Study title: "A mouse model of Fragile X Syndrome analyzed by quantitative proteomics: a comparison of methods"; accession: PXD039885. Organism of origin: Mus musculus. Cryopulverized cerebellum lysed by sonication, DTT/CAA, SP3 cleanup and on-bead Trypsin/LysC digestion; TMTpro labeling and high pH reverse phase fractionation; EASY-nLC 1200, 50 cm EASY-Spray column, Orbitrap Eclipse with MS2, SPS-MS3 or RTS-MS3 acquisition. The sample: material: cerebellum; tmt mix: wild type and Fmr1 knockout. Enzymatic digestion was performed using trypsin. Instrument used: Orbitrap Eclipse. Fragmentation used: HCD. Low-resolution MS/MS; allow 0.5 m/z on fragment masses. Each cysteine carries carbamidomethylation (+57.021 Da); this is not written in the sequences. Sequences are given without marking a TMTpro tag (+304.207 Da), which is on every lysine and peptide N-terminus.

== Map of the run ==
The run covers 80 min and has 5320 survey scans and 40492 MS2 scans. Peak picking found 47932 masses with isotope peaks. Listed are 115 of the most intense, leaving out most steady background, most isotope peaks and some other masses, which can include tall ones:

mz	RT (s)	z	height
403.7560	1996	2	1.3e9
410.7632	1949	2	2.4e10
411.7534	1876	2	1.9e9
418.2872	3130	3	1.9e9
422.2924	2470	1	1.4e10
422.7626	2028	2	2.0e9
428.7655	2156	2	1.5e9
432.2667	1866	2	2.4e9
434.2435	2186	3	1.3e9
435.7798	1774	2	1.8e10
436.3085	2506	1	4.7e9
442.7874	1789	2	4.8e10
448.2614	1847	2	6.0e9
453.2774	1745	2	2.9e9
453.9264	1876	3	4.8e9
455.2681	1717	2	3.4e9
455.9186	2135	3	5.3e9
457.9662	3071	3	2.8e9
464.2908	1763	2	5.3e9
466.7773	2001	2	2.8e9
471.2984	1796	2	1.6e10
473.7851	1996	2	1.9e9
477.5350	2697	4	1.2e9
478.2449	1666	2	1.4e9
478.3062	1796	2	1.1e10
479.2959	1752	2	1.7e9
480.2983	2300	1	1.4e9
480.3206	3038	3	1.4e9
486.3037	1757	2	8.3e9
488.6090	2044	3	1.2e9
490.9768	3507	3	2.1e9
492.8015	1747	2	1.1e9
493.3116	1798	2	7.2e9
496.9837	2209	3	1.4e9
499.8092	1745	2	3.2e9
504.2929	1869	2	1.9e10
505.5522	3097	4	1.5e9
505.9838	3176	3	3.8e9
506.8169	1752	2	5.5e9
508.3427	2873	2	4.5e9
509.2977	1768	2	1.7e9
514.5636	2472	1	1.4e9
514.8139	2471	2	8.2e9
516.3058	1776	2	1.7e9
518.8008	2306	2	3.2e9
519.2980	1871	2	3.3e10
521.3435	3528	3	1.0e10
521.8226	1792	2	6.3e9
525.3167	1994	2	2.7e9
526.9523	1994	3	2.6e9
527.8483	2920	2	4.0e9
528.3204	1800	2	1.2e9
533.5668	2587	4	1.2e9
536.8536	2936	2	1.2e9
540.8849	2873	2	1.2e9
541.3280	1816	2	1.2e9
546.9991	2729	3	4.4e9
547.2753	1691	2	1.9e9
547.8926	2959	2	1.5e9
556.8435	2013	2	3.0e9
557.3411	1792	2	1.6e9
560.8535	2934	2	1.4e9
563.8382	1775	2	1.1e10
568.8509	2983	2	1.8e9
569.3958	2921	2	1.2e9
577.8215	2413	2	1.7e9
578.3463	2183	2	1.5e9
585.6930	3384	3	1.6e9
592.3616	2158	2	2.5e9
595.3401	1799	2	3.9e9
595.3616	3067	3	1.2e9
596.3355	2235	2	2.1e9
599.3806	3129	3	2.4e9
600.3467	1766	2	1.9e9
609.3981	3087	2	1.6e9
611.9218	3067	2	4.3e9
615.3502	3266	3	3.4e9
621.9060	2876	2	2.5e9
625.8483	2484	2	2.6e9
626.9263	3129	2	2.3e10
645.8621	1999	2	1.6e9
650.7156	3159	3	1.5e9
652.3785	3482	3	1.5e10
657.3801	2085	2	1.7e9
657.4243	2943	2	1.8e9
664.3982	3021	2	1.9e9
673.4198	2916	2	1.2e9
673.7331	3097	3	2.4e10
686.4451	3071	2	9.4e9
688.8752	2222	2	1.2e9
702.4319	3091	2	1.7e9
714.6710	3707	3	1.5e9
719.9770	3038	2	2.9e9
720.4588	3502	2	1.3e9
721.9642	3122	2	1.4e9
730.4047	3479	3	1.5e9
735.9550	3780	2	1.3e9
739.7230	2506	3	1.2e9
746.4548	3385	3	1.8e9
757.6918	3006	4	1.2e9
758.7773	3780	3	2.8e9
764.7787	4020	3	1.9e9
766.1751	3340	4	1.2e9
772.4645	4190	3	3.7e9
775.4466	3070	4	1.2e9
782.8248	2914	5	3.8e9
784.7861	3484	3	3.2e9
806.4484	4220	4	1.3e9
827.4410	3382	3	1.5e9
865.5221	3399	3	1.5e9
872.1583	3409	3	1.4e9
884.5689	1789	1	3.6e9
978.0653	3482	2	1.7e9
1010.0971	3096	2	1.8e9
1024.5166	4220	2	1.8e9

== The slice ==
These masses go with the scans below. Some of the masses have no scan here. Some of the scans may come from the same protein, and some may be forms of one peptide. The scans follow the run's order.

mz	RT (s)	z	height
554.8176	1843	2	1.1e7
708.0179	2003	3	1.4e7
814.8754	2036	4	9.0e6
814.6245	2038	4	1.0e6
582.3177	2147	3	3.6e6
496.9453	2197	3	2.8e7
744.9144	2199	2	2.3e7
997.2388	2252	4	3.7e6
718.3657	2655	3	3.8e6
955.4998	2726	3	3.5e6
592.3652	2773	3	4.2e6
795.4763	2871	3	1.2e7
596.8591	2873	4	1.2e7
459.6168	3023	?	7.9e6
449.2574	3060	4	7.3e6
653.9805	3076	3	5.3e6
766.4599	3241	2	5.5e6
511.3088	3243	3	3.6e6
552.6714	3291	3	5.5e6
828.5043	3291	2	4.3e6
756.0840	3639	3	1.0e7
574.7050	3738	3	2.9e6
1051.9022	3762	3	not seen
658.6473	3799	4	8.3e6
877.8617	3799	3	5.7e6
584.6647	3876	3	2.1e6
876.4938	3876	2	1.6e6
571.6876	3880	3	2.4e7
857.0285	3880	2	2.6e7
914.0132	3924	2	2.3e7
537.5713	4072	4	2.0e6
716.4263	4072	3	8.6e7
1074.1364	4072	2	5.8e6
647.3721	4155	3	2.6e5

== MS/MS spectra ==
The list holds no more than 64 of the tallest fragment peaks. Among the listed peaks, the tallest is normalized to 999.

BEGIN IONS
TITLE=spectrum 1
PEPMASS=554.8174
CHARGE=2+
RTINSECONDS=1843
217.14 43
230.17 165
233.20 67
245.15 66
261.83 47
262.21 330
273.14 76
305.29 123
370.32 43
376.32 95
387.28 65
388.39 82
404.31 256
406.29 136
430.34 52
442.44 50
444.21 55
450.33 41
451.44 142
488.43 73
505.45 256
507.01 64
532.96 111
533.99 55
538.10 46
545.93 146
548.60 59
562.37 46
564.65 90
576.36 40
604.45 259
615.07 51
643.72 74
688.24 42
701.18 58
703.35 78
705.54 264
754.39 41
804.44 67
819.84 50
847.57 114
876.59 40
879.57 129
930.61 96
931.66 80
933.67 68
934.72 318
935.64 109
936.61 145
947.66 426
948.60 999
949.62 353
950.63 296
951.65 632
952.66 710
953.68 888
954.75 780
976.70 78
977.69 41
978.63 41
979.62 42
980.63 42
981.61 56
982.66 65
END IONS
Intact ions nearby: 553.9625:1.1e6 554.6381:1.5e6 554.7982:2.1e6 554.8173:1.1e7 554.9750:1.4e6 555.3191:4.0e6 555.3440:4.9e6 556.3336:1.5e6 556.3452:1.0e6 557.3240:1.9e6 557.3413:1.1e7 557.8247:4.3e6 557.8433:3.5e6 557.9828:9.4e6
Peptide: TVVTNDR
Chance of being right: 0.90
Next best: nothing close
From: Plasma alpha-L-fucosidase (Fuca2, Q99KR8)
Matched peaks: 934.72 -> b6+; 705.54 -> b4+; 604.45 -> y5+ or b3+; 404.31 -> y3+; 505.45 -> b2+; 545.93 -> p-H2O++; 406.29 -> b1+; 935.64 -> b6+ 13C; 273.14 -> y2-NH3+; 387.28 -> y3-NH3+

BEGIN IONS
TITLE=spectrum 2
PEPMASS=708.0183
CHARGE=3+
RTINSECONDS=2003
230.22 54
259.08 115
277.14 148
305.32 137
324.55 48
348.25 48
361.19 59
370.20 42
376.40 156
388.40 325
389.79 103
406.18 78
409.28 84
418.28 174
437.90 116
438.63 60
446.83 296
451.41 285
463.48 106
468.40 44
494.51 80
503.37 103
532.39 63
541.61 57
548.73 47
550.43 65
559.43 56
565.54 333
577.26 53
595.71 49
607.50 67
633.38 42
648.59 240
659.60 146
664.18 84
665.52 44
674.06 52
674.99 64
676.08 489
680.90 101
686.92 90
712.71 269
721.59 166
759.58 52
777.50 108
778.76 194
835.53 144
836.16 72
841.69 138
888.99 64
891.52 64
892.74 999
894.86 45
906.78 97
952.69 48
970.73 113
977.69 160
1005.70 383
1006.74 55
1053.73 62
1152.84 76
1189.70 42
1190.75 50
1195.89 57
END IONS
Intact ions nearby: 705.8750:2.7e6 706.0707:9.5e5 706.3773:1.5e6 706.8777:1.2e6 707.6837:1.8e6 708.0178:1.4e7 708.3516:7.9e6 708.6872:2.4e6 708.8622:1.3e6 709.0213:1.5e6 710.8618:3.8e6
Peptide: ASSGGGGGGLM(ox)EEM(ox)NK
Chance of being right: 0.99
Next best: nothing close
From: Ena/VASP-like protein (Evl, P70429)
Matched peaks: 892.74 -> b9+; 1005.70 -> b10+; 565.54 -> y2+; 446.83 -> b9++; 451.41 -> y1+; 712.71 -> y3+; 778.76 -> b7+ or y13-NH3++; 418.28 -> b8++; 721.59 -> b6+; 376.40 -> b1+; 835.53 -> b8+; 841.69 -> y4+; 437.90 -> b9-H2O++; 970.73 -> y5+; 463.48 -> b2+; 503.37 -> b10++; 664.18 -> y9-H2O++; 494.51 -> b10-H2O++; 1152.84 -> b11+; 607.50 -> b4+; 550.43 -> b3+; 559.43 -> y6++; 1006.74 -> b10+ 13C; 577.26 -> b11++; 952.69 -> y5-H2O+

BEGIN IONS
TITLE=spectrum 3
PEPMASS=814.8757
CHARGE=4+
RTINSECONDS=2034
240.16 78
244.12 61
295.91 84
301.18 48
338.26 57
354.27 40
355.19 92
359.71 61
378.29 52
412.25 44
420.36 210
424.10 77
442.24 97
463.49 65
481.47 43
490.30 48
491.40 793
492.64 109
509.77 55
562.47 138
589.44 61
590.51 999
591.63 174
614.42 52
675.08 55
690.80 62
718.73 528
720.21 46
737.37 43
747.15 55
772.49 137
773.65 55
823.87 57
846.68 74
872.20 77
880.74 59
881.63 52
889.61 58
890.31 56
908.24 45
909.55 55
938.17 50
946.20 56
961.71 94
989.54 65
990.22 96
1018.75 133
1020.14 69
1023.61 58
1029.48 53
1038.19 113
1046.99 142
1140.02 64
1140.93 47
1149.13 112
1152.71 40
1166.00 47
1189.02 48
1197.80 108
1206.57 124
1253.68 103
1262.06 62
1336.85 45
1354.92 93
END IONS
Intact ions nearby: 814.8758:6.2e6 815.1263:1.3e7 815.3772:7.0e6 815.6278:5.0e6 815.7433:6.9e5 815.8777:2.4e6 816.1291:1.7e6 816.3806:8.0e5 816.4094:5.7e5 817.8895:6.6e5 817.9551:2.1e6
Peptide: DAVQQDGFNSLNTAHTTENHGTGN(deam)HSAQ
Chance of being right: 0.65
Next best: DAVQQDGFNSLNTAHTTENHGTGNHSAQ(deam), probability 0.25
Too few site-determining ions to place the modification firmly.
From: Serine/threonine-protein phosphatase 2B catalytic subunit beta isoform (Ppp3cb, P48453)
Matched peaks (first sequence): 590.51 -> b3+; 491.40 -> b2+; 718.73 -> b4+; 420.36 -> b1+; 591.63 -> b3+ 13C; 562.47 -> a3+; 772.49 -> y8+; 1018.75 -> b7+; 1253.68 -> y12+; 442.24 -> y4+; 961.71 -> b6+; 1354.92 -> y13+; 295.91 -> b3++; 846.68 -> b5+; 463.49 -> a2+; 989.54 -> y19++; 889.61 -> y17++; 1023.61 -> y10+; 946.20 -> y18++; 773.65 -> y8+ 13C; 909.55 -> y9+; 614.42 -> y6+; 1152.71 -> y11+

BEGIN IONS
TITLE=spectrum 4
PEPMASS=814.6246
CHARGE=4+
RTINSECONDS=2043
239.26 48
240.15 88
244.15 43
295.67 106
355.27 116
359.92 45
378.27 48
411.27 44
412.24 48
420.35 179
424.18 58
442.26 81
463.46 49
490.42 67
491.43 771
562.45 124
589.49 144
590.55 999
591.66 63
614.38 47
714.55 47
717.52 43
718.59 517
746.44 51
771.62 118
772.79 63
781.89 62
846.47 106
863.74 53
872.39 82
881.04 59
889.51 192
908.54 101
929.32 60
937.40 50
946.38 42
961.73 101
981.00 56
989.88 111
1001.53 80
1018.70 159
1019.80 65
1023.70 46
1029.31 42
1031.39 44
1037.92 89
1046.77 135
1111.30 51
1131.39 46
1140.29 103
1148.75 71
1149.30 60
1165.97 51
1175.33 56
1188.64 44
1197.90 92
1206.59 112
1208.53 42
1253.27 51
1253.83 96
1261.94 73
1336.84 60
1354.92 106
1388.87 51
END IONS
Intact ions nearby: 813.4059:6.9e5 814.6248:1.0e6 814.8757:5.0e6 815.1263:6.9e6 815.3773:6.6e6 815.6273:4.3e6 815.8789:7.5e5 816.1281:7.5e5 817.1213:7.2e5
Peptide: DAVQQDGFNSLNTAHTTENHGTGNHSAQ
Chance of being right: 0.60
Next best: nothing close
From: Serine/threonine-protein phosphatase 2B catalytic subunit beta isoform (Ppp3cb, P48453), if the peptide is right
Matched peaks: 590.55 -> b3+; 491.43 -> b2+; 718.59 -> b4+; 420.35 -> b1+; 1018.70 -> b7+; 562.45 -> a3+; 771.62 -> y8+; 846.47 -> b5+; 908.54 -> y9+; 961.73 -> b6+; 442.26 -> y4+; 1019.80 -> b7+ 13C; 772.79 -> y8+ 13C; 591.66 -> b3+ 13C; 463.46 -> a2+; 714.55 -> y7+

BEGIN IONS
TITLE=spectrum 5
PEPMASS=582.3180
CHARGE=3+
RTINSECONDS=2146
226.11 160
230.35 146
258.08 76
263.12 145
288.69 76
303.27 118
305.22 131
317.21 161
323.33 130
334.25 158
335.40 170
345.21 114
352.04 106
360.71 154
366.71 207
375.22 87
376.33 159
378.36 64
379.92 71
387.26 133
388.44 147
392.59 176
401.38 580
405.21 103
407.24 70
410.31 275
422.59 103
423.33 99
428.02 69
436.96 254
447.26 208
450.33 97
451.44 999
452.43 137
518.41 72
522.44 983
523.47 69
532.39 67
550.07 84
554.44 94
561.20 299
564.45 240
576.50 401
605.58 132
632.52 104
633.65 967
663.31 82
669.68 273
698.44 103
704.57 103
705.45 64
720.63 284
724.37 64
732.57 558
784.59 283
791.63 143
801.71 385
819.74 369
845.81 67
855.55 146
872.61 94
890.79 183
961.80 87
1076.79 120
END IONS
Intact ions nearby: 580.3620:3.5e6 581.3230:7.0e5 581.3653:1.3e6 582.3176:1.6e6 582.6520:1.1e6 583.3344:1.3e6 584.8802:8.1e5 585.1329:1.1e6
Peptide: AAEGVSAADM(ox)AK
Chance of being right: 0.99
Next best: nothing close
From: RNA-binding protein 28 (Rbm28, Q8CGC6)
Matched peaks: 451.44 -> y1+; 522.44 -> y2+; 633.65 -> b4+; 401.38 -> b6-H2O++; 732.57 -> b5+; 819.74 -> b6+; 784.59 -> y4+; 410.31 -> b6++; 669.68 -> y3+; 436.96 -> b7-H2O++; 447.26 -> b2+; 890.79 -> b7+; 335.40 -> y3++; 376.33 -> b1+; 855.55 -> y5+; 452.43 -> y1+ 13C; 1076.79 -> b9+; 872.61 -> b7-H2O+; 961.80 -> b8+; 523.47 -> y2+ 13C

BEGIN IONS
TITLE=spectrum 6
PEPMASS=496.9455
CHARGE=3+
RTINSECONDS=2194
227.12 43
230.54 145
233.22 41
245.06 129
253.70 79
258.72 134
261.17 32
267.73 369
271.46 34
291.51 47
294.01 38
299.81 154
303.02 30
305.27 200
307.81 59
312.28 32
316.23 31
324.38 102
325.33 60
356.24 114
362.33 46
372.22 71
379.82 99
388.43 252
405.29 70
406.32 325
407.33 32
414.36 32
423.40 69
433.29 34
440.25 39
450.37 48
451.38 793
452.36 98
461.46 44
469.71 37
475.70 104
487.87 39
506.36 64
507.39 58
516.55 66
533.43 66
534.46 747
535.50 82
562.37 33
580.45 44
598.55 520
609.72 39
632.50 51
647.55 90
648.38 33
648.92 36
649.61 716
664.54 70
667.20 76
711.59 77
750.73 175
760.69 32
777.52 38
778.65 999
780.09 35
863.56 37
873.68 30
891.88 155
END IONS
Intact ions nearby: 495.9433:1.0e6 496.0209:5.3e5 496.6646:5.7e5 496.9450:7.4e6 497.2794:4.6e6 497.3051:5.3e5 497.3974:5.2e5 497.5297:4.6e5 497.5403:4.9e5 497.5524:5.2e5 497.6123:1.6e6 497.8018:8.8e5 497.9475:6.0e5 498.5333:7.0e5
Peptide: TQDELM(ox)K
Chance of being right: 0.98
Next best: nothing close
From: Band 4.1-like protein 3 (Epb41l3, Q9WV92)
Matched peaks: 778.65 -> b4+; 451.38 -> y1+; 534.46 -> b2+; 649.61 -> b3+; 598.55 -> y2+; 406.32 -> b1+; 299.81 -> y2++; 452.36 -> y1+ 13C; 535.50 -> b2+ 13C; 711.59 -> y3+; 632.50 -> b3-NH3+; 407.33 -> b1+ 13C

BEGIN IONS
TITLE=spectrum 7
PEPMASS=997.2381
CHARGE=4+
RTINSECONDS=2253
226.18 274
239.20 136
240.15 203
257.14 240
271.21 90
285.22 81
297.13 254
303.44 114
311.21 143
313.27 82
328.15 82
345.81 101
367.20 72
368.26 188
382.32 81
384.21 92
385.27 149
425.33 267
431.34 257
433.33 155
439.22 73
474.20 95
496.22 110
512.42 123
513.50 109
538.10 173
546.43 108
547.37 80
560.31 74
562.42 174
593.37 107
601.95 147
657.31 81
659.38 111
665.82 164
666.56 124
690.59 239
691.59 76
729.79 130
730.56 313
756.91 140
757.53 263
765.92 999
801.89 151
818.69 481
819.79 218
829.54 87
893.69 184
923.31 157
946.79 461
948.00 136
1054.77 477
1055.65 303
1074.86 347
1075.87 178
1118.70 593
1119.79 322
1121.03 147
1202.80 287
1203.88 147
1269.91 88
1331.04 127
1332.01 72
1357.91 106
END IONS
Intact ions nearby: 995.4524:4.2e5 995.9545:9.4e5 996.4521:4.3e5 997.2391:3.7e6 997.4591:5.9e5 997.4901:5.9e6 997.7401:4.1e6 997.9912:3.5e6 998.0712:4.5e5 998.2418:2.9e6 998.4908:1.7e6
Peptide: QEQQQQQQQAAAVAAASAPQAQSSQPQSM(ox)LDQQR
Chance of being right: 0.90
Next best: nothing close
From: Bromodomain-containing protein 4 (Brd4, Q9ESU6)
Matched peaks: 1118.70 -> y9+; 818.69 -> b4+; 946.79 -> b5+; 1074.86 -> b6+; 1119.79 -> y9+ 13C; 1202.80 -> b7+; 431.34 -> y3+; 690.59 -> b3+; 819.79 -> b4+ 13C; 893.69 -> y7+; 1075.87 -> b6+ 13C; 562.42 -> b2+; 923.31 -> y16++; 433.33 -> b1+; 1203.88 -> b7+ 13C; 1331.04 -> b8+; 303.44 -> y2+; 659.38 -> y5+; 546.43 -> y4+; 691.59 -> b3+ 13C; 1332.01 -> b8+ 13C

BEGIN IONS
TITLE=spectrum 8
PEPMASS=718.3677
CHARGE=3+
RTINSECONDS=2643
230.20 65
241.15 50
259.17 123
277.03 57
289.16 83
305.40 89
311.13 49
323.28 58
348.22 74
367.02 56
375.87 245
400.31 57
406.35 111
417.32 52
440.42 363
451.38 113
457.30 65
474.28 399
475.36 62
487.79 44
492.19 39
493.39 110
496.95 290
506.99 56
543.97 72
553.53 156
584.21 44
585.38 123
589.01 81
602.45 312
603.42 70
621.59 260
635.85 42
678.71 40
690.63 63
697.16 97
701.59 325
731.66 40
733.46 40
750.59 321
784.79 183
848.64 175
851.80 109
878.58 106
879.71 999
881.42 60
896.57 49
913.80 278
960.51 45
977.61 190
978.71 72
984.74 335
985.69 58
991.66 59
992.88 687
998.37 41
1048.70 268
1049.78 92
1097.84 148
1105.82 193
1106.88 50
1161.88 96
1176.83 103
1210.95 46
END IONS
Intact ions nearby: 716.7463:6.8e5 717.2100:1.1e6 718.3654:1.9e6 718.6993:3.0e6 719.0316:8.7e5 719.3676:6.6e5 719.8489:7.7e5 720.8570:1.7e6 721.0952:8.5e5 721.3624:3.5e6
Peptide: TSQEELLAEM(ox)VQGQNR
Chance of being right: 0.99
Next best: nothing close
From: Zinc finger CCCH domain-containing protein 14 (Zc3h14, Q8BJ05)
Matched peaks: 879.71 -> b5+; 992.88 -> b6+; 474.28 -> y4+; 440.42 -> b5++; 701.59 -> y6+; 750.59 -> b4+; 602.45 -> y5+; 496.95 -> b6++; 1048.70 -> y9+; 621.59 -> b3+; 375.87 -> b4++; 1105.82 -> b7+; 977.61 -> y8+; 848.64 -> y7+; 553.53 -> b7++; 585.38 -> y5-NH3+; 406.35 -> b1+; 493.39 -> b2+; 1176.83 -> b8+; 1161.88 -> y10+; 1049.78 -> y9+ 13C; 589.01 -> b8++; 978.71 -> y8+ 13C; 603.42 -> y5+ 13C; 475.36 -> y4+ 13C; 400.31 -> y3-NH3+; 417.32 -> y3+; 1106.88 -> b7+ 13C

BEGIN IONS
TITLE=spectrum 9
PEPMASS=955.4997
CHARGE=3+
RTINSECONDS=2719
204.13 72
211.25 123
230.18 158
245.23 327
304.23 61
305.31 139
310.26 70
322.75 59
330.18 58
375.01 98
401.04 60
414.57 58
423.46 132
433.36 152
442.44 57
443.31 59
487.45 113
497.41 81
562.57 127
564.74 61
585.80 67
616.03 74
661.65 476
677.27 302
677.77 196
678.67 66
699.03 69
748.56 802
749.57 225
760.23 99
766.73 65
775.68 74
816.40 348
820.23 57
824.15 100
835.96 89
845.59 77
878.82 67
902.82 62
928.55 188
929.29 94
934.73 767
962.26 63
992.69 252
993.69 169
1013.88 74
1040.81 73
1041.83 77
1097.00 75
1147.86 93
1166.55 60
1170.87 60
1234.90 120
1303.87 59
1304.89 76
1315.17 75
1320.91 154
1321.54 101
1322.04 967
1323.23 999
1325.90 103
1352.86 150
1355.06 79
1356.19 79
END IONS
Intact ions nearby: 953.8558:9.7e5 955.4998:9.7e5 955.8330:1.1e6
Peptide: QEDAPM(ox)IEPLVPEETKEER
Chance of being right: 0.99
Next best: nothing close
From: a variant or close relative of Band 4.1-like protein 3 (Epb41l3, Q9WV92)
Matched peaks: 1323.23 -> y8+ 13C; 1322.04 -> y8+; 748.56 -> b4+; 661.65 -> y8++; 816.40 -> y11++; 677.27 -> b3+; 992.69 -> b6+; 749.57 -> b4+ 13C; 993.69 -> b6+ 13C; 433.36 -> y3+ or b1+; 423.46 -> b5++; 562.57 -> b2+; 1234.90 -> b8+; 375.01 -> b4++; 845.59 -> b5+; 1304.89 -> y8-NH3+; 304.23 -> y2+; 1303.87 -> y8-H2O+

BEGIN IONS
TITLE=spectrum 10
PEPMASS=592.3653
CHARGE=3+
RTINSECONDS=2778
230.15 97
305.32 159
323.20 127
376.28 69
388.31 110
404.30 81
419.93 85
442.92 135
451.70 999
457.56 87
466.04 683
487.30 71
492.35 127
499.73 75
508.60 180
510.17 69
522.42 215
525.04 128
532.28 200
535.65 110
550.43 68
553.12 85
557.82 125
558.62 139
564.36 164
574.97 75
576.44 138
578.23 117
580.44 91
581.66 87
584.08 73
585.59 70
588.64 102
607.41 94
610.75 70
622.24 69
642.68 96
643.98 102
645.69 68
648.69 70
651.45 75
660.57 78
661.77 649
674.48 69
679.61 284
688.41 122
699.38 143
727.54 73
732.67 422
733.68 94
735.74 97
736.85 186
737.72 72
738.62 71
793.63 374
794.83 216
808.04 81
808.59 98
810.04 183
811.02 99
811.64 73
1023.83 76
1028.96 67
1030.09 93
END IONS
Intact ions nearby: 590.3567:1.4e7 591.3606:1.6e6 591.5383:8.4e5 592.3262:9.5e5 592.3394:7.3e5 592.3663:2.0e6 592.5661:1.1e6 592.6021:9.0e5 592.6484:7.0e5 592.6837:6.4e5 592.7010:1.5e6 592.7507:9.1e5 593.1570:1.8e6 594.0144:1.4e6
Peptide: VQFNHIAPLK
Chance of being right: 0.99
Next best: nothing close
From: Contactin-associated protein-like 2 (Cntnap2, Q9CPW0)
Matched peaks: 451.70 -> y1+; 466.04 -> b5++; 661.77 -> y3+; 732.67 -> y4+; 793.63 -> b4+; 679.61 -> b3+; 522.42 -> b6++; 564.36 -> y2+; 733.68 -> y4+ 13C; 404.30 -> b1+; 651.45 -> a3+

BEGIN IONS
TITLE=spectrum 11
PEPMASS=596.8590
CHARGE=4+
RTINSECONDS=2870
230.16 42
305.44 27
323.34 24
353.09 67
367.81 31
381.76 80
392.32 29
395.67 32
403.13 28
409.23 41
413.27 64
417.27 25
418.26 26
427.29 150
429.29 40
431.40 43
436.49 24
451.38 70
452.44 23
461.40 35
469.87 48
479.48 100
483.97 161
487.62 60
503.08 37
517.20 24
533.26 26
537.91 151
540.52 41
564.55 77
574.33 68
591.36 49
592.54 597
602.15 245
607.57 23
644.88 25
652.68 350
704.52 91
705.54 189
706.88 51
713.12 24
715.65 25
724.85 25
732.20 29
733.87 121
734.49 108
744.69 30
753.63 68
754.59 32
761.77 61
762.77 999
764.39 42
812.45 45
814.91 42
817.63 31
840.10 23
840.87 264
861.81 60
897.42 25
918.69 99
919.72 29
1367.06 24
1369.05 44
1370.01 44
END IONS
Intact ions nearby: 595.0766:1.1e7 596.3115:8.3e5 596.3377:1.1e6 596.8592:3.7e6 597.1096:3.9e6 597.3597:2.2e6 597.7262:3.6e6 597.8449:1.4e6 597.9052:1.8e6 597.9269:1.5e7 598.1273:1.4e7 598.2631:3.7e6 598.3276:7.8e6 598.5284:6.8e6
Peptide: SSLIGVGYTQTLRPGVK
Chance of being right: 0.99
Next best: nothing close
From: Non-selective voltage-gated ion channel VDAC2 (Vdac2, Q60930)
Matched peaks: 762.77 -> y11++ or b5+; 652.68 -> y9++; 840.87 -> y13++; 602.15 -> y8++; 705.54 -> b4+; 483.97 -> y10-H2O+++; 537.91 -> y7++; 733.87 -> y10++; 479.48 -> b2+; 918.69 -> b7+; 704.52 -> y4+; 381.76 -> b5++; 564.55 -> a3+; 861.81 -> b6+; 461.40 -> b2-H2O+; 744.69 -> b5-H2O+; 919.72 -> b7+ 13C; 392.32 -> b1+; 897.42 -> y14++; 607.57 -> y3+

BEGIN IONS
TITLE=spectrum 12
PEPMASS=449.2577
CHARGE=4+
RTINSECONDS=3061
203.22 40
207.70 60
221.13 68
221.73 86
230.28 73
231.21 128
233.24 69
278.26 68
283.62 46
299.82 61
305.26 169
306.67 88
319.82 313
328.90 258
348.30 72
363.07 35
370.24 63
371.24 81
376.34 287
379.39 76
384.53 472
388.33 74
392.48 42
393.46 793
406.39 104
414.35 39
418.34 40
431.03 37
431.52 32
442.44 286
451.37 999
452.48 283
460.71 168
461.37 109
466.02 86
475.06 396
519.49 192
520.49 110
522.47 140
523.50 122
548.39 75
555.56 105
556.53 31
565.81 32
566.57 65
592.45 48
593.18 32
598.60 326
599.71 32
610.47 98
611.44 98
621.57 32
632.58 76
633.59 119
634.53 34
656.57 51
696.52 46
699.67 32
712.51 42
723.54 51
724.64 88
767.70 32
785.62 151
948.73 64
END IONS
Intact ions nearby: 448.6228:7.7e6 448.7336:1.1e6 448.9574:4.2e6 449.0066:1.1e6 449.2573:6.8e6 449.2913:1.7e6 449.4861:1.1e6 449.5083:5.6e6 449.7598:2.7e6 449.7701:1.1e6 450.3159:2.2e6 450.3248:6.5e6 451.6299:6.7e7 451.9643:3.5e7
Peptide: HLTEYFTFK
Chance of being right: 0.99
Next best: nothing close
From: Serine/threonine-protein phosphatase 2B catalytic subunit beta isoform (Ppp3cb, P48453) (or a close relative)
Matched peaks: 451.37 -> y1+; 393.46 -> b4++; 384.53 -> b4-H2O++; 475.06 -> b5++; 598.60 -> y2+; 442.44 -> b1+; 452.48 -> y1+ 13C; 328.90 -> b3++; 785.62 -> b4+; 555.56 -> b2+; 611.44 -> y7-H2O++; 221.73 -> b1++; 466.02 -> b5-H2O++; 548.39 -> b6++; 948.73 -> b5+; 656.57 -> b3+; 414.35 -> a1+; 599.71 -> y2+ 13C; 699.67 -> y3+; 556.53 -> b2+ 13C

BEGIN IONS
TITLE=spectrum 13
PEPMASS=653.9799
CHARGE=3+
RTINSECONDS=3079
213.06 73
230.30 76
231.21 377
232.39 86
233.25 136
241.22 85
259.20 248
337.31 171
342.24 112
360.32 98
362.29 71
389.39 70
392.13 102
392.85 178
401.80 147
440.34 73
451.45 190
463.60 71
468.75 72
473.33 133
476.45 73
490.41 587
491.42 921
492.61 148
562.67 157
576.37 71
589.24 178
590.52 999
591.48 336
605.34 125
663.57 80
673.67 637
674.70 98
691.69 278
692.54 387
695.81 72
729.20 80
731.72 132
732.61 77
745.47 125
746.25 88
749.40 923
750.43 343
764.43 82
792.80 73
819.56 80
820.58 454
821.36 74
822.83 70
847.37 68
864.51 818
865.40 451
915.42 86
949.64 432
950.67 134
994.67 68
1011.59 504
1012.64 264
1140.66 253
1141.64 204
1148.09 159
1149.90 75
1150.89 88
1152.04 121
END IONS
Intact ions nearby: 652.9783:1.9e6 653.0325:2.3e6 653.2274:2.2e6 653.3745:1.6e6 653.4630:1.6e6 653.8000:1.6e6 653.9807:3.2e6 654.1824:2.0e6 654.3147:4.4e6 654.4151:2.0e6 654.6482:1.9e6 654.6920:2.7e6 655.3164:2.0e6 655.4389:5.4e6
Peptide: SVVTEEFN(deam)GSDWER
Chance of being right: 0.98
Next best: nothing close
From: Centromere protein V (Cenpv, Q9CXS4)
Matched peaks: 590.52 -> b3+; 749.40 -> y6+; 491.42 -> b2+; 864.51 -> y7+; 490.41 -> y3+; 1011.59 -> y8+; 820.58 -> b5+; 865.40 -> y7+ 13C; 949.64 -> b6+; 692.54 -> y5+; 750.43 -> y6+ 13C; 591.48 -> b3+ 13C; 691.69 -> b4+; 1012.64 -> y8+ 13C; 1140.66 -> y9+; 1141.64 -> y9+ 13C; 492.61 -> b2+ 13C; 950.67 -> b6+ 13C; 473.33 -> y3-NH3+; 605.34 -> y4+; 663.57 -> a4+; 463.60 -> a2+; 847.37 -> y7-NH3+

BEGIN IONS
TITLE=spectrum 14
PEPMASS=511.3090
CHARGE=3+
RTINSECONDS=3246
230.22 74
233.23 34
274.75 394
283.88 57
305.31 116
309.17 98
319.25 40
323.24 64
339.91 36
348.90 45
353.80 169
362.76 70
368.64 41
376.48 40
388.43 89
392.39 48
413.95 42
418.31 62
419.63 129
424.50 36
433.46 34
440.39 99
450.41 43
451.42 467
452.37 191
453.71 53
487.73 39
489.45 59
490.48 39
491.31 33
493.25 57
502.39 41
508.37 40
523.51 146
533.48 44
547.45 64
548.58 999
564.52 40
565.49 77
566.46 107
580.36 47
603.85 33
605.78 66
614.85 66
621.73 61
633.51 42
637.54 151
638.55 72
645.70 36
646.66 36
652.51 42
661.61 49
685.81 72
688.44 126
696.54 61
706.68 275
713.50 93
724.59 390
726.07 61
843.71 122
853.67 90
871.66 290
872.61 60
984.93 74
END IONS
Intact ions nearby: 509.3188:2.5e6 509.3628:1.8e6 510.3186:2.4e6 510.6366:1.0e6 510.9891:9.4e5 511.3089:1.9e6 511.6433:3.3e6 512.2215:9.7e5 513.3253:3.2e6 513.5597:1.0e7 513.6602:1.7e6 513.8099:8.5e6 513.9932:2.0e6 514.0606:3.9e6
Peptide: FANSFIPK
Chance of being right: 0.99
Next best: nothing close
From: Vacuolar protein sorting-associated protein 53 homolog (Vps53, Q8CCB4)
Matched peaks: 548.58 -> y2+; 451.42 -> y1+; 274.75 -> y2++; 724.59 -> b4+; 871.66 -> b5+; 353.80 -> b4-H2O++; 637.54 -> b3+; 523.51 -> b2+; 853.67 -> b5-H2O+; 638.55 -> b3+ 13C; 872.61 -> b5+ 13C; 661.61 -> y3+; 424.50 -> a1+; 433.46 -> y1-H2O+

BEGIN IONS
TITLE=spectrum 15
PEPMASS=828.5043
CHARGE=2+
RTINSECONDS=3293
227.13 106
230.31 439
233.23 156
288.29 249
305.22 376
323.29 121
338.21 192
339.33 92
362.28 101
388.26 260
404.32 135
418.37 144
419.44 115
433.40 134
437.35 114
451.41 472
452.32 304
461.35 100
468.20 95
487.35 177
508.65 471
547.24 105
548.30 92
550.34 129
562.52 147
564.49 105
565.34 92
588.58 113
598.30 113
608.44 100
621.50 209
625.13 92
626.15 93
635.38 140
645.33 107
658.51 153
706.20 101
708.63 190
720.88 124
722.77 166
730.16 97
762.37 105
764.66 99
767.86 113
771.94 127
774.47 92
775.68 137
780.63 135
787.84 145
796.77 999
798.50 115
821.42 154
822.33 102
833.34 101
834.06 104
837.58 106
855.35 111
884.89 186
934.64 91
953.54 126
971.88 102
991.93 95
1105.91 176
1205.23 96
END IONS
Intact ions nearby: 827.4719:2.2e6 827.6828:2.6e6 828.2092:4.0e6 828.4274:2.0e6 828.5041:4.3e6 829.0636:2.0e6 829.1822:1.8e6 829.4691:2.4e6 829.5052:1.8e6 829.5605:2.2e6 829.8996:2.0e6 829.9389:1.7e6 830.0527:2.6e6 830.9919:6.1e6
Peptide: M(ox)VGNLLSLGK
Chance of being right: 0.99
Next best: nothing close
From: F-box only protein 21 (Fbxo21, Q8VDH1)
Matched peaks: 451.41 -> y1+; 508.65 -> y2+; 621.50 -> y3+; 708.63 -> y4+; 1105.91 -> y8+; 433.40 -> y1-H2O+; 608.44 -> b3+; 468.20 -> y6++; 934.64 -> y6+

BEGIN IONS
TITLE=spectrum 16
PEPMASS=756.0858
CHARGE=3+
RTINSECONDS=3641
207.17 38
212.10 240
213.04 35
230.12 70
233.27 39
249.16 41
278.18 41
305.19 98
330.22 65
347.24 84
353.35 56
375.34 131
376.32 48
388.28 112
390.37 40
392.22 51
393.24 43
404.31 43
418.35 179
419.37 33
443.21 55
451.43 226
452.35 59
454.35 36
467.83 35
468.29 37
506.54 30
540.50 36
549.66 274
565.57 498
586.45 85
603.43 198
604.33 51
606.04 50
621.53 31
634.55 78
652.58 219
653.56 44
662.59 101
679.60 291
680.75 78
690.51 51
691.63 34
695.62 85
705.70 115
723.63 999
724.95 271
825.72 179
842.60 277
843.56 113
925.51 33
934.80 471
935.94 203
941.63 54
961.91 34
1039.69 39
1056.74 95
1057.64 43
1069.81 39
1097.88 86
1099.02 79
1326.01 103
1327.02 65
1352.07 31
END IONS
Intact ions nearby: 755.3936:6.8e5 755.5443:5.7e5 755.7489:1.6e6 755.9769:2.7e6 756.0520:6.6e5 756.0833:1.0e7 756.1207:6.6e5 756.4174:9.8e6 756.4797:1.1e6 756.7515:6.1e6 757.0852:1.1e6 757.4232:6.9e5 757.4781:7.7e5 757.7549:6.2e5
Peptide: IFSAPNYLDVYNNK
Chance of being right: 0.99
Next best: nothing close
From: Serine/threonine-protein phosphatase 2B catalytic subunit beta isoform (Ppp3cb, P48453) (or a close relative)
Matched peaks: 723.63 -> b4+; 565.57 -> y2+ or b2+; 934.80 -> b6+; 679.60 -> y3+; 842.60 -> y4+; 549.66 -> b7++; 451.43 -> y1+; 652.58 -> b3+; 935.94 -> b6+ 13C; 418.35 -> b1+; 705.70 -> b4-H2O+; 843.56 -> y4+ 13C; 1326.01 -> b9+; 662.59 -> y3-NH3+; 1056.74 -> y6+; 1097.88 -> b7+; 695.62 -> a4+; 634.55 -> b3-H2O+; 680.75 -> y3+ 13C; 1327.02 -> b9+ 13C; 452.35 -> y1+ 13C; 941.63 -> y5+; 606.04 -> b8++; 653.56 -> b3+ 13C; 1057.64 -> y6+ 13C; 1039.69 -> y6-NH3+; 540.50 -> b7-H2O++; 419.37 -> b1+ 13C

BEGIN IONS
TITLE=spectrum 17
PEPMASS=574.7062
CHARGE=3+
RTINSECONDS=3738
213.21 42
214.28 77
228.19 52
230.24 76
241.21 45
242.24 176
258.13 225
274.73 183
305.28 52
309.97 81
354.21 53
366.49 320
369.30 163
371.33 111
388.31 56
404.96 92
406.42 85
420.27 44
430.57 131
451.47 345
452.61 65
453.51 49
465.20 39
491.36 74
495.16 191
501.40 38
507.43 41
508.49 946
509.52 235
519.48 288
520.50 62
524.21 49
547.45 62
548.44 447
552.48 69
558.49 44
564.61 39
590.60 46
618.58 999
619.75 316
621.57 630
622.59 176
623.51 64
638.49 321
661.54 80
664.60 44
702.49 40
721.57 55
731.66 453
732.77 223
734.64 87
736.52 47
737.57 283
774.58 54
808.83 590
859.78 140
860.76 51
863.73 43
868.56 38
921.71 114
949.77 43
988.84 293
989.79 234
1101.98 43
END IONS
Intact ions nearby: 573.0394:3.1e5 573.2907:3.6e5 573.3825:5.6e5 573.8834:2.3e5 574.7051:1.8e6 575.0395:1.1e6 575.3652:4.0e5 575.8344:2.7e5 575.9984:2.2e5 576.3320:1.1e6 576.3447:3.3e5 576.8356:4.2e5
Peptide: TIVLQEIIGK
Chance of being right: 0.99
Next best: nothing close
From: Activin receptor type-1B (Acvr1b, Q61271)
Matched peaks: 618.58 -> b3+; 508.49 -> y2+; 621.57 -> y3+; 731.66 -> b4+; 451.47 -> y1+; 366.49 -> b4++; 619.75 -> b3+ 13C; 988.84 -> b6+; 519.48 -> b2+; 509.52 -> y2+ 13C; 989.79 -> b6+ 13C; 732.77 -> b4+ 13C; 495.16 -> b6++; 622.59 -> y3+ 13C; 859.78 -> b5+; 430.57 -> b5++; 734.64 -> y4+; 406.42 -> b1+; 309.97 -> b3++; 452.61 -> y1+ 13C; 520.50 -> b2+ 13C; 860.76 -> b5+ 13C; 590.60 -> a3+; 863.73 -> y5+; 501.40 -> b2-H2O+

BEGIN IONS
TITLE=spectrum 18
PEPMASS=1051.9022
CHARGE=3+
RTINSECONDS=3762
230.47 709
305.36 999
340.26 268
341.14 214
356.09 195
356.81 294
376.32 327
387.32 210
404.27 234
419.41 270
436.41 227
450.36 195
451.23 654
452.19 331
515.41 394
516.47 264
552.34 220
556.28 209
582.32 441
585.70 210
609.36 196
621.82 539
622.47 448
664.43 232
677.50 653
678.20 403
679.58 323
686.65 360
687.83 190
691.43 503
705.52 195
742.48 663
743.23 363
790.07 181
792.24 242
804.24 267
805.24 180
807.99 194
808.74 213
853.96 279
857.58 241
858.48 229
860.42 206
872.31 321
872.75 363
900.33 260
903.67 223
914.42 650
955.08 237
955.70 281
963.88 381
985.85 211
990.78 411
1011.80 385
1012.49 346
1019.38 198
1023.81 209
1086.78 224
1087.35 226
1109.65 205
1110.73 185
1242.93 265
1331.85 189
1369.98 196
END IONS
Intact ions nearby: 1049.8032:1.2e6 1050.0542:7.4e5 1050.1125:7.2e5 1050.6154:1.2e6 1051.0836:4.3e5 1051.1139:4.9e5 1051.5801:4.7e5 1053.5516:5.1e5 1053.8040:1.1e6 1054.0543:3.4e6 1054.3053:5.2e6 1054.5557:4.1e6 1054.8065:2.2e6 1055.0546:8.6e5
Peptide: VWTIVSHDLQMQTTVVGYNPEK
Chance of being right: 0.99
Next best: nothing close
From: Contactin-associated protein-like 2 (Cntnap2, Q9CPW0)
Matched peaks: 742.48 -> b10++; 451.23 -> y1+; 677.50 -> y3+; 621.82 -> b8++; 691.43 -> b3+; 990.78 -> b6+; 1011.80 -> y6+; 376.32 -> a1+; 872.31 -> b12++; 1242.93 -> b8+; 900.33 -> y13++; 404.27 -> b1+; 903.67 -> b5+; 1109.65 -> b7-H2O+; 807.99 -> b11++

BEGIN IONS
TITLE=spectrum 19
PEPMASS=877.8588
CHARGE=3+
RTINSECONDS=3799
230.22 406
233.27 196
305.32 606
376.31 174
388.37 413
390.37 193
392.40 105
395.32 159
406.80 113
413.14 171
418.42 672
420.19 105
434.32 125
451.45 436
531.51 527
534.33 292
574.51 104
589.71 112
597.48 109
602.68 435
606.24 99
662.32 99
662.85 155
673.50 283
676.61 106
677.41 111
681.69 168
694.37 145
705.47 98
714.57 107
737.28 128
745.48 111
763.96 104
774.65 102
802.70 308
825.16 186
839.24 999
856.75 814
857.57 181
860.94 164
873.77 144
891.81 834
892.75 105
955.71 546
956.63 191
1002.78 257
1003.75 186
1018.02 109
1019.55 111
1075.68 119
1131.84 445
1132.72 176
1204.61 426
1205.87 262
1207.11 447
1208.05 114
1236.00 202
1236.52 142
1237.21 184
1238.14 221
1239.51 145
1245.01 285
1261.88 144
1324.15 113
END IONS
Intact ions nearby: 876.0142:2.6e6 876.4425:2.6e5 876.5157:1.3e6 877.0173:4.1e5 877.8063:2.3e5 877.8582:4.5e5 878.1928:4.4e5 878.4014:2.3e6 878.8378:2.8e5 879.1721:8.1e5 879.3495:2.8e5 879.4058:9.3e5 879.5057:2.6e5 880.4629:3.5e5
Peptide: LLAAEAEELKPLFM(ox)K
Chance of being right: 0.99
Next best: nothing close
From: Sterol O-acyltransferase 1 (Soat1, Q61263)
Matched peaks: 839.24 -> b10++; 418.42 -> b1+; 955.71 -> y5+; 531.51 -> b2+; 1131.84 -> b8+; 451.45 -> y1+; 602.68 -> b3+; 802.70 -> b5+; 1245.01 -> b9+; 673.50 -> b4+; 1002.78 -> b7+; 390.37 -> a1+; 956.63 -> y5+ 13C; 1003.75 -> b7+ 13C; 1132.72 -> b8+ 13C; 873.77 -> b6+; 745.48 -> y3+; 1018.02 -> b13++; 574.51 -> a3+; 774.65 -> a5+

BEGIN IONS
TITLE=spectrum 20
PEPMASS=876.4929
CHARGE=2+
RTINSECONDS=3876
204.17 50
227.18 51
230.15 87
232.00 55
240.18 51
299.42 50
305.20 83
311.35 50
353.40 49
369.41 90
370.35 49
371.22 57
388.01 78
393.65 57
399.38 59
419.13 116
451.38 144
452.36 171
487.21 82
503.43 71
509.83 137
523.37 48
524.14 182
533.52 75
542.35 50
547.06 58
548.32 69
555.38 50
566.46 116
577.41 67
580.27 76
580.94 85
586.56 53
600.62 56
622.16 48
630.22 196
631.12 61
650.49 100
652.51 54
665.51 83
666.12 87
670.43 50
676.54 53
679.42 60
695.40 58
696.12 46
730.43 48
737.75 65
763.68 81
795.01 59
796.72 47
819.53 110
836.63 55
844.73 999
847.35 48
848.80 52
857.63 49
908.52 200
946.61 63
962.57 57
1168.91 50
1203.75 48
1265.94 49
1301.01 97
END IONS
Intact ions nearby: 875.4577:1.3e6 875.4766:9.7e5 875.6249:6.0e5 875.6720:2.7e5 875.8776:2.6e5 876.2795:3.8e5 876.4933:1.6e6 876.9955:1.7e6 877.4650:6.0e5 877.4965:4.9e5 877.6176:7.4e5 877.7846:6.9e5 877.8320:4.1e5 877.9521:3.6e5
Peptide: FNLNDPFLALQR
Chance of being right: 0.99
Next best: nothing close
From: Cortactin-binding protein 2 (Cttnbp2, B9EJA2)
Matched peaks: 844.73 -> y7+; 908.52 -> b5+; 452.36 -> b1+; 566.46 -> b2+; 1301.01 -> y11+; 487.21 -> y4+; 548.32 -> b2-H2O+; 679.42 -> b3+; 399.38 -> y3-NH3+; 600.62 -> y5+; 1265.94 -> b8+; 730.43 -> y6-NH3+

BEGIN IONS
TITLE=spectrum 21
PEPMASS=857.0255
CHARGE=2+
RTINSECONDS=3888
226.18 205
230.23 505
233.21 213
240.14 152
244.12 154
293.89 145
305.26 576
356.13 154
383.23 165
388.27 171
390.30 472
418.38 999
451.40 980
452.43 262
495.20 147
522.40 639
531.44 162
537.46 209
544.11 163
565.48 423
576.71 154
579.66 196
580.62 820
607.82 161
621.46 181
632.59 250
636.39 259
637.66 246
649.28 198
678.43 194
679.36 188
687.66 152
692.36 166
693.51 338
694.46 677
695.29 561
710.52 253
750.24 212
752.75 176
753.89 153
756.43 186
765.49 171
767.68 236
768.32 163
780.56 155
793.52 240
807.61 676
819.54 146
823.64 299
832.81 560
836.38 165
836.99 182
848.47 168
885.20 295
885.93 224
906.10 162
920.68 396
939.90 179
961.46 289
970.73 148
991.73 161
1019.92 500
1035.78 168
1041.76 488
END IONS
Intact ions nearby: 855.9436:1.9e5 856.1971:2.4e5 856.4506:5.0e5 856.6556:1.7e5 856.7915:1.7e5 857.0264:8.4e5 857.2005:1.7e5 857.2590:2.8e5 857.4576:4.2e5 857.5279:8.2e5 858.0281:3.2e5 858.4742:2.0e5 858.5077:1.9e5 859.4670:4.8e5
Peptide: LFLEIVNEK
Chance of being right: 0.99
Next best: nothing close
From: Monoacylglycerol lipase ABHD6 (Abhd6, Q8R2Y0)
Matched peaks: 418.38 -> b1+; 451.40 -> y1+; 580.62 -> y2+; 694.46 -> y3+; 807.61 -> b4+; 390.30 -> a1+; 565.48 -> b2+; 920.68 -> b5+; 452.43 -> y1+ 13C; 793.52 -> y4+; 537.46 -> a2+; 678.43 -> b3+; 1035.78 -> y6+; 991.73 -> a6+

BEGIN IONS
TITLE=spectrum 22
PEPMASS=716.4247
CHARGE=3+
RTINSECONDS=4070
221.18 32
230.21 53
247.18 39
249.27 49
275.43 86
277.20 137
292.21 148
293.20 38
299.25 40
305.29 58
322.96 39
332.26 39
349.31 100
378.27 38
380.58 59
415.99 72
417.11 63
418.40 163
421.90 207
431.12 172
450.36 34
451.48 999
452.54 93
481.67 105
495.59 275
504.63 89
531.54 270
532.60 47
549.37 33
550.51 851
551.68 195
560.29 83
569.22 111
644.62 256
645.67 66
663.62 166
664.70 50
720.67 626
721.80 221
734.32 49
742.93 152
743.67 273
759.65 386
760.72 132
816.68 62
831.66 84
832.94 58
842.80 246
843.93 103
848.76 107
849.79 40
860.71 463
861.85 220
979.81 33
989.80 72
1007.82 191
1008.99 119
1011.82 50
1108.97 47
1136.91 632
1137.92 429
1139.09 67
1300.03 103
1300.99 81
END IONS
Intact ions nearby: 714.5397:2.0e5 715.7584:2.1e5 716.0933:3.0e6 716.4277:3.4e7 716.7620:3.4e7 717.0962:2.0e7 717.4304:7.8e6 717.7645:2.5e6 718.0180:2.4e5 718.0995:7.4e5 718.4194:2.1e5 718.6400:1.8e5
Peptide: LLLDTFEYQGLVK
Chance of being right: 0.99
Next best: nothing close
From: Centromere protein V (Cenpv, Q9CXS4)
Matched peaks: 451.48 -> y1+; 550.51 -> y2+; 1136.91 -> b7+; 720.67 -> y4+; 860.71 -> b5+; 1137.92 -> b7+ 13C; 759.65 -> b4+; 495.59 -> b6-H2O++; 531.54 -> b2+; 644.62 -> b3+ or y8++; 721.80 -> y4+ 13C; 861.85 -> b5+ 13C; 551.68 -> y2+ 13C; 1007.82 -> b6+; 431.12 -> b5++; 663.62 -> y3+; 418.40 -> b1+; 742.93 -> b10++; 760.72 -> b4+ 13C; 1008.99 -> b6+ 13C; 569.22 -> b7++; 848.76 -> y5+; 452.54 -> y1+ 13C; 504.63 -> b6++; 831.66 -> y5-NH3+; 989.80 -> b6-H2O+; 664.70 -> y3+ 13C; 1011.82 -> y6+; 849.79 -> y5+ 13C

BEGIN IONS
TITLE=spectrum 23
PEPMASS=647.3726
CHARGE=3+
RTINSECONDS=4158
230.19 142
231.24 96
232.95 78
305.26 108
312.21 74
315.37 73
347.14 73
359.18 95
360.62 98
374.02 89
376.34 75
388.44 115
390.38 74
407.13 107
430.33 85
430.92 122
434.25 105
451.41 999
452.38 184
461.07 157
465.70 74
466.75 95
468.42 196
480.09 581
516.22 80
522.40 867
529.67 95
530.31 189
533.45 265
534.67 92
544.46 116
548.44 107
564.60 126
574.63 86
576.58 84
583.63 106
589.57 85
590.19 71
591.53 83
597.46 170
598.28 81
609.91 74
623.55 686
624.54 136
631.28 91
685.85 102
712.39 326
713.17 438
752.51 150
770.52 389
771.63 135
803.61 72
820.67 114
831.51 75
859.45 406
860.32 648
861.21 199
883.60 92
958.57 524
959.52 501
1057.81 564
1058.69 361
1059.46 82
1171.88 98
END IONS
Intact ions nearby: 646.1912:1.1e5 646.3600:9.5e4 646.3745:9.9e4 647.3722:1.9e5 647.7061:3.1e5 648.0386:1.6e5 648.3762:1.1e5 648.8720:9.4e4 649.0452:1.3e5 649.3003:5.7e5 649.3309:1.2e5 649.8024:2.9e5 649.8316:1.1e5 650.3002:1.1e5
Peptide: YEDFVVLFTAK
Chance of being right: 0.99
Next best: nothing close
From: Plasma alpha-L-fucosidase (Fuca2, Q99KR8)
Matched peaks: 451.41 -> y1+; 522.40 -> y2+; 623.55 -> y3+; 480.09 -> b5++; 958.57 -> b5+; 859.45 -> b4+; 770.52 -> y4+; 712.39 -> b3+; 468.42 -> b1+; 452.38 -> y1+ 13C; 597.46 -> b2+; 752.51 -> y4-H2O+; 624.54 -> y3+ 13C; 771.63 -> y4+ 13C; 529.67 -> b6++; 883.60 -> y5+; 598.28 -> b2+ 13C; 831.51 -> a4+; 312.21 -> y3++

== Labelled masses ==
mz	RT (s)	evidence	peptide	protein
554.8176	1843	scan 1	TVVTNDR	Fuca2
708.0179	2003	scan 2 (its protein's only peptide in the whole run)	ASSGGGGGGLM(ox)EEM(ox)NK	Evl (rests on one peptide)
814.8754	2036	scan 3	DAVQQDGFNSLNTAHTTENHGTGN(deam)HSAQ (site uncertain)	Ppp3cb
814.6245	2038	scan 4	DAVQQDGFNSLNTAHTTENHGTGNHSAQ (uncertain)	Ppp3cb, if the peptide is right
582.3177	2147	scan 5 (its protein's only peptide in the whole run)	AAEGVSAADM(ox)AK	Rbm28 (rests on one peptide)
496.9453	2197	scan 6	TQDELM(ox)K	Epb41l3
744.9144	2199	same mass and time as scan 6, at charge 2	TQDELM(ox)K	Epb41l3
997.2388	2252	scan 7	QEQQQQQQQAAAVAAASAPQAQSSQPQSM(ox)LDQQR	Brd4
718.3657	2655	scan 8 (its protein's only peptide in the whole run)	TSQEELLAEM(ox)VQGQNR	Zc3h14 (rests on one peptide)
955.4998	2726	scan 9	QEDAPM(ox)IEPLVPEETKEER	a variant or close relative of Epb41l3
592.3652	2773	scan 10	VQFNHIAPLK	Cntnap2
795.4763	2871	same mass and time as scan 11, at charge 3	SSLIGVGYTQTLRPGVK	Vdac2
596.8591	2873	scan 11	SSLIGVGYTQTLRPGVK	Vdac2
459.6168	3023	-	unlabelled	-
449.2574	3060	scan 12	HLTEYFTFK	Ppp3cb (or a close relative)
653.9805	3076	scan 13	SVVTEEFN(deam)GSDWER	Cenpv
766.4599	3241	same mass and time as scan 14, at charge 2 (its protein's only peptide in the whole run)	FANSFIPK	Vps53 (rests on one peptide)
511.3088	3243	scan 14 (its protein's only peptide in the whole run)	FANSFIPK	Vps53 (rests on one peptide)
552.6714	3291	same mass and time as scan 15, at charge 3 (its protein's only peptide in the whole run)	M(ox)VGNLLSLGK	Fbxo21 (rests on one peptide)
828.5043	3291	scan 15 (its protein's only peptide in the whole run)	M(ox)VGNLLSLGK	Fbxo21 (rests on one peptide)
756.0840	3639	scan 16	IFSAPNYLDVYNNK	Ppp3cb (or a close relative)
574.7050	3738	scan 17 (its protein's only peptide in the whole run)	TIVLQEIIGK	Acvr1b (rests on one peptide)
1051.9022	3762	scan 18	VWTIVSHDLQMQTTVVGYNPEK	Cntnap2
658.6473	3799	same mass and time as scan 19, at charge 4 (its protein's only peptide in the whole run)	LLAAEAEELKPLFM(ox)K	Soat1 (rests on one peptide)
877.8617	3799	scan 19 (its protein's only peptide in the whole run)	LLAAEAEELKPLFM(ox)K	Soat1 (rests on one peptide)
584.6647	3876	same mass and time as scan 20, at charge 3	FNLNDPFLALQR	Cttnbp2
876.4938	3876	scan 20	FNLNDPFLALQR	Cttnbp2
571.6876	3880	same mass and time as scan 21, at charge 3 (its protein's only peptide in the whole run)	LFLEIVNEK	Abhd6 (rests on one peptide)
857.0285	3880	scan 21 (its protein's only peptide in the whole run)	LFLEIVNEK	Abhd6 (rests on one peptide)
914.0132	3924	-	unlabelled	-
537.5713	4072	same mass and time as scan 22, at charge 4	LLLDTFEYQGLVK	Cenpv
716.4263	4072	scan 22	LLLDTFEYQGLVK	Cenpv
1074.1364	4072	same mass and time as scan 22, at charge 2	LLLDTFEYQGLVK	Cenpv
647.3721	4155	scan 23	YEDFVVLFTAK	Fuca2

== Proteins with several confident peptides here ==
- Scans 1 and 23: 2 peptides of Plasma alpha-L-fucosidase (Fuca2, Q99KR8). These scans cover residues 94-104 and 250-256 of its 461 residues.
- Scans 3, 12 and 16: 3 peptides of Serine/threonine-protein phosphatase 2B catalytic subunit beta isoform (Ppp3cb, P48453). These scans cover residues 164-172, 314-327 and 498-525 of its 525 residues. 2 of the peptides could also come from a close relative. Scan 4 may belong here too.
- Scans 6 and 9: 2 peptides of Band 4.1-like protein 3 (Epb41l3, Q9WV92) or of its close relatives.
- Scans 10 and 18: 2 peptides of Contactin-associated protein-like 2 (Cntnap2, Q9CPW0). These scans cover residues 636-657 and 1183-1192 of its 1332 residues.
- Scans 13 and 22: 2 peptides of Centromere protein V (Cenpv, Q9CXS4). These scans cover residues 112-124 and 225-238 of its 252 residues.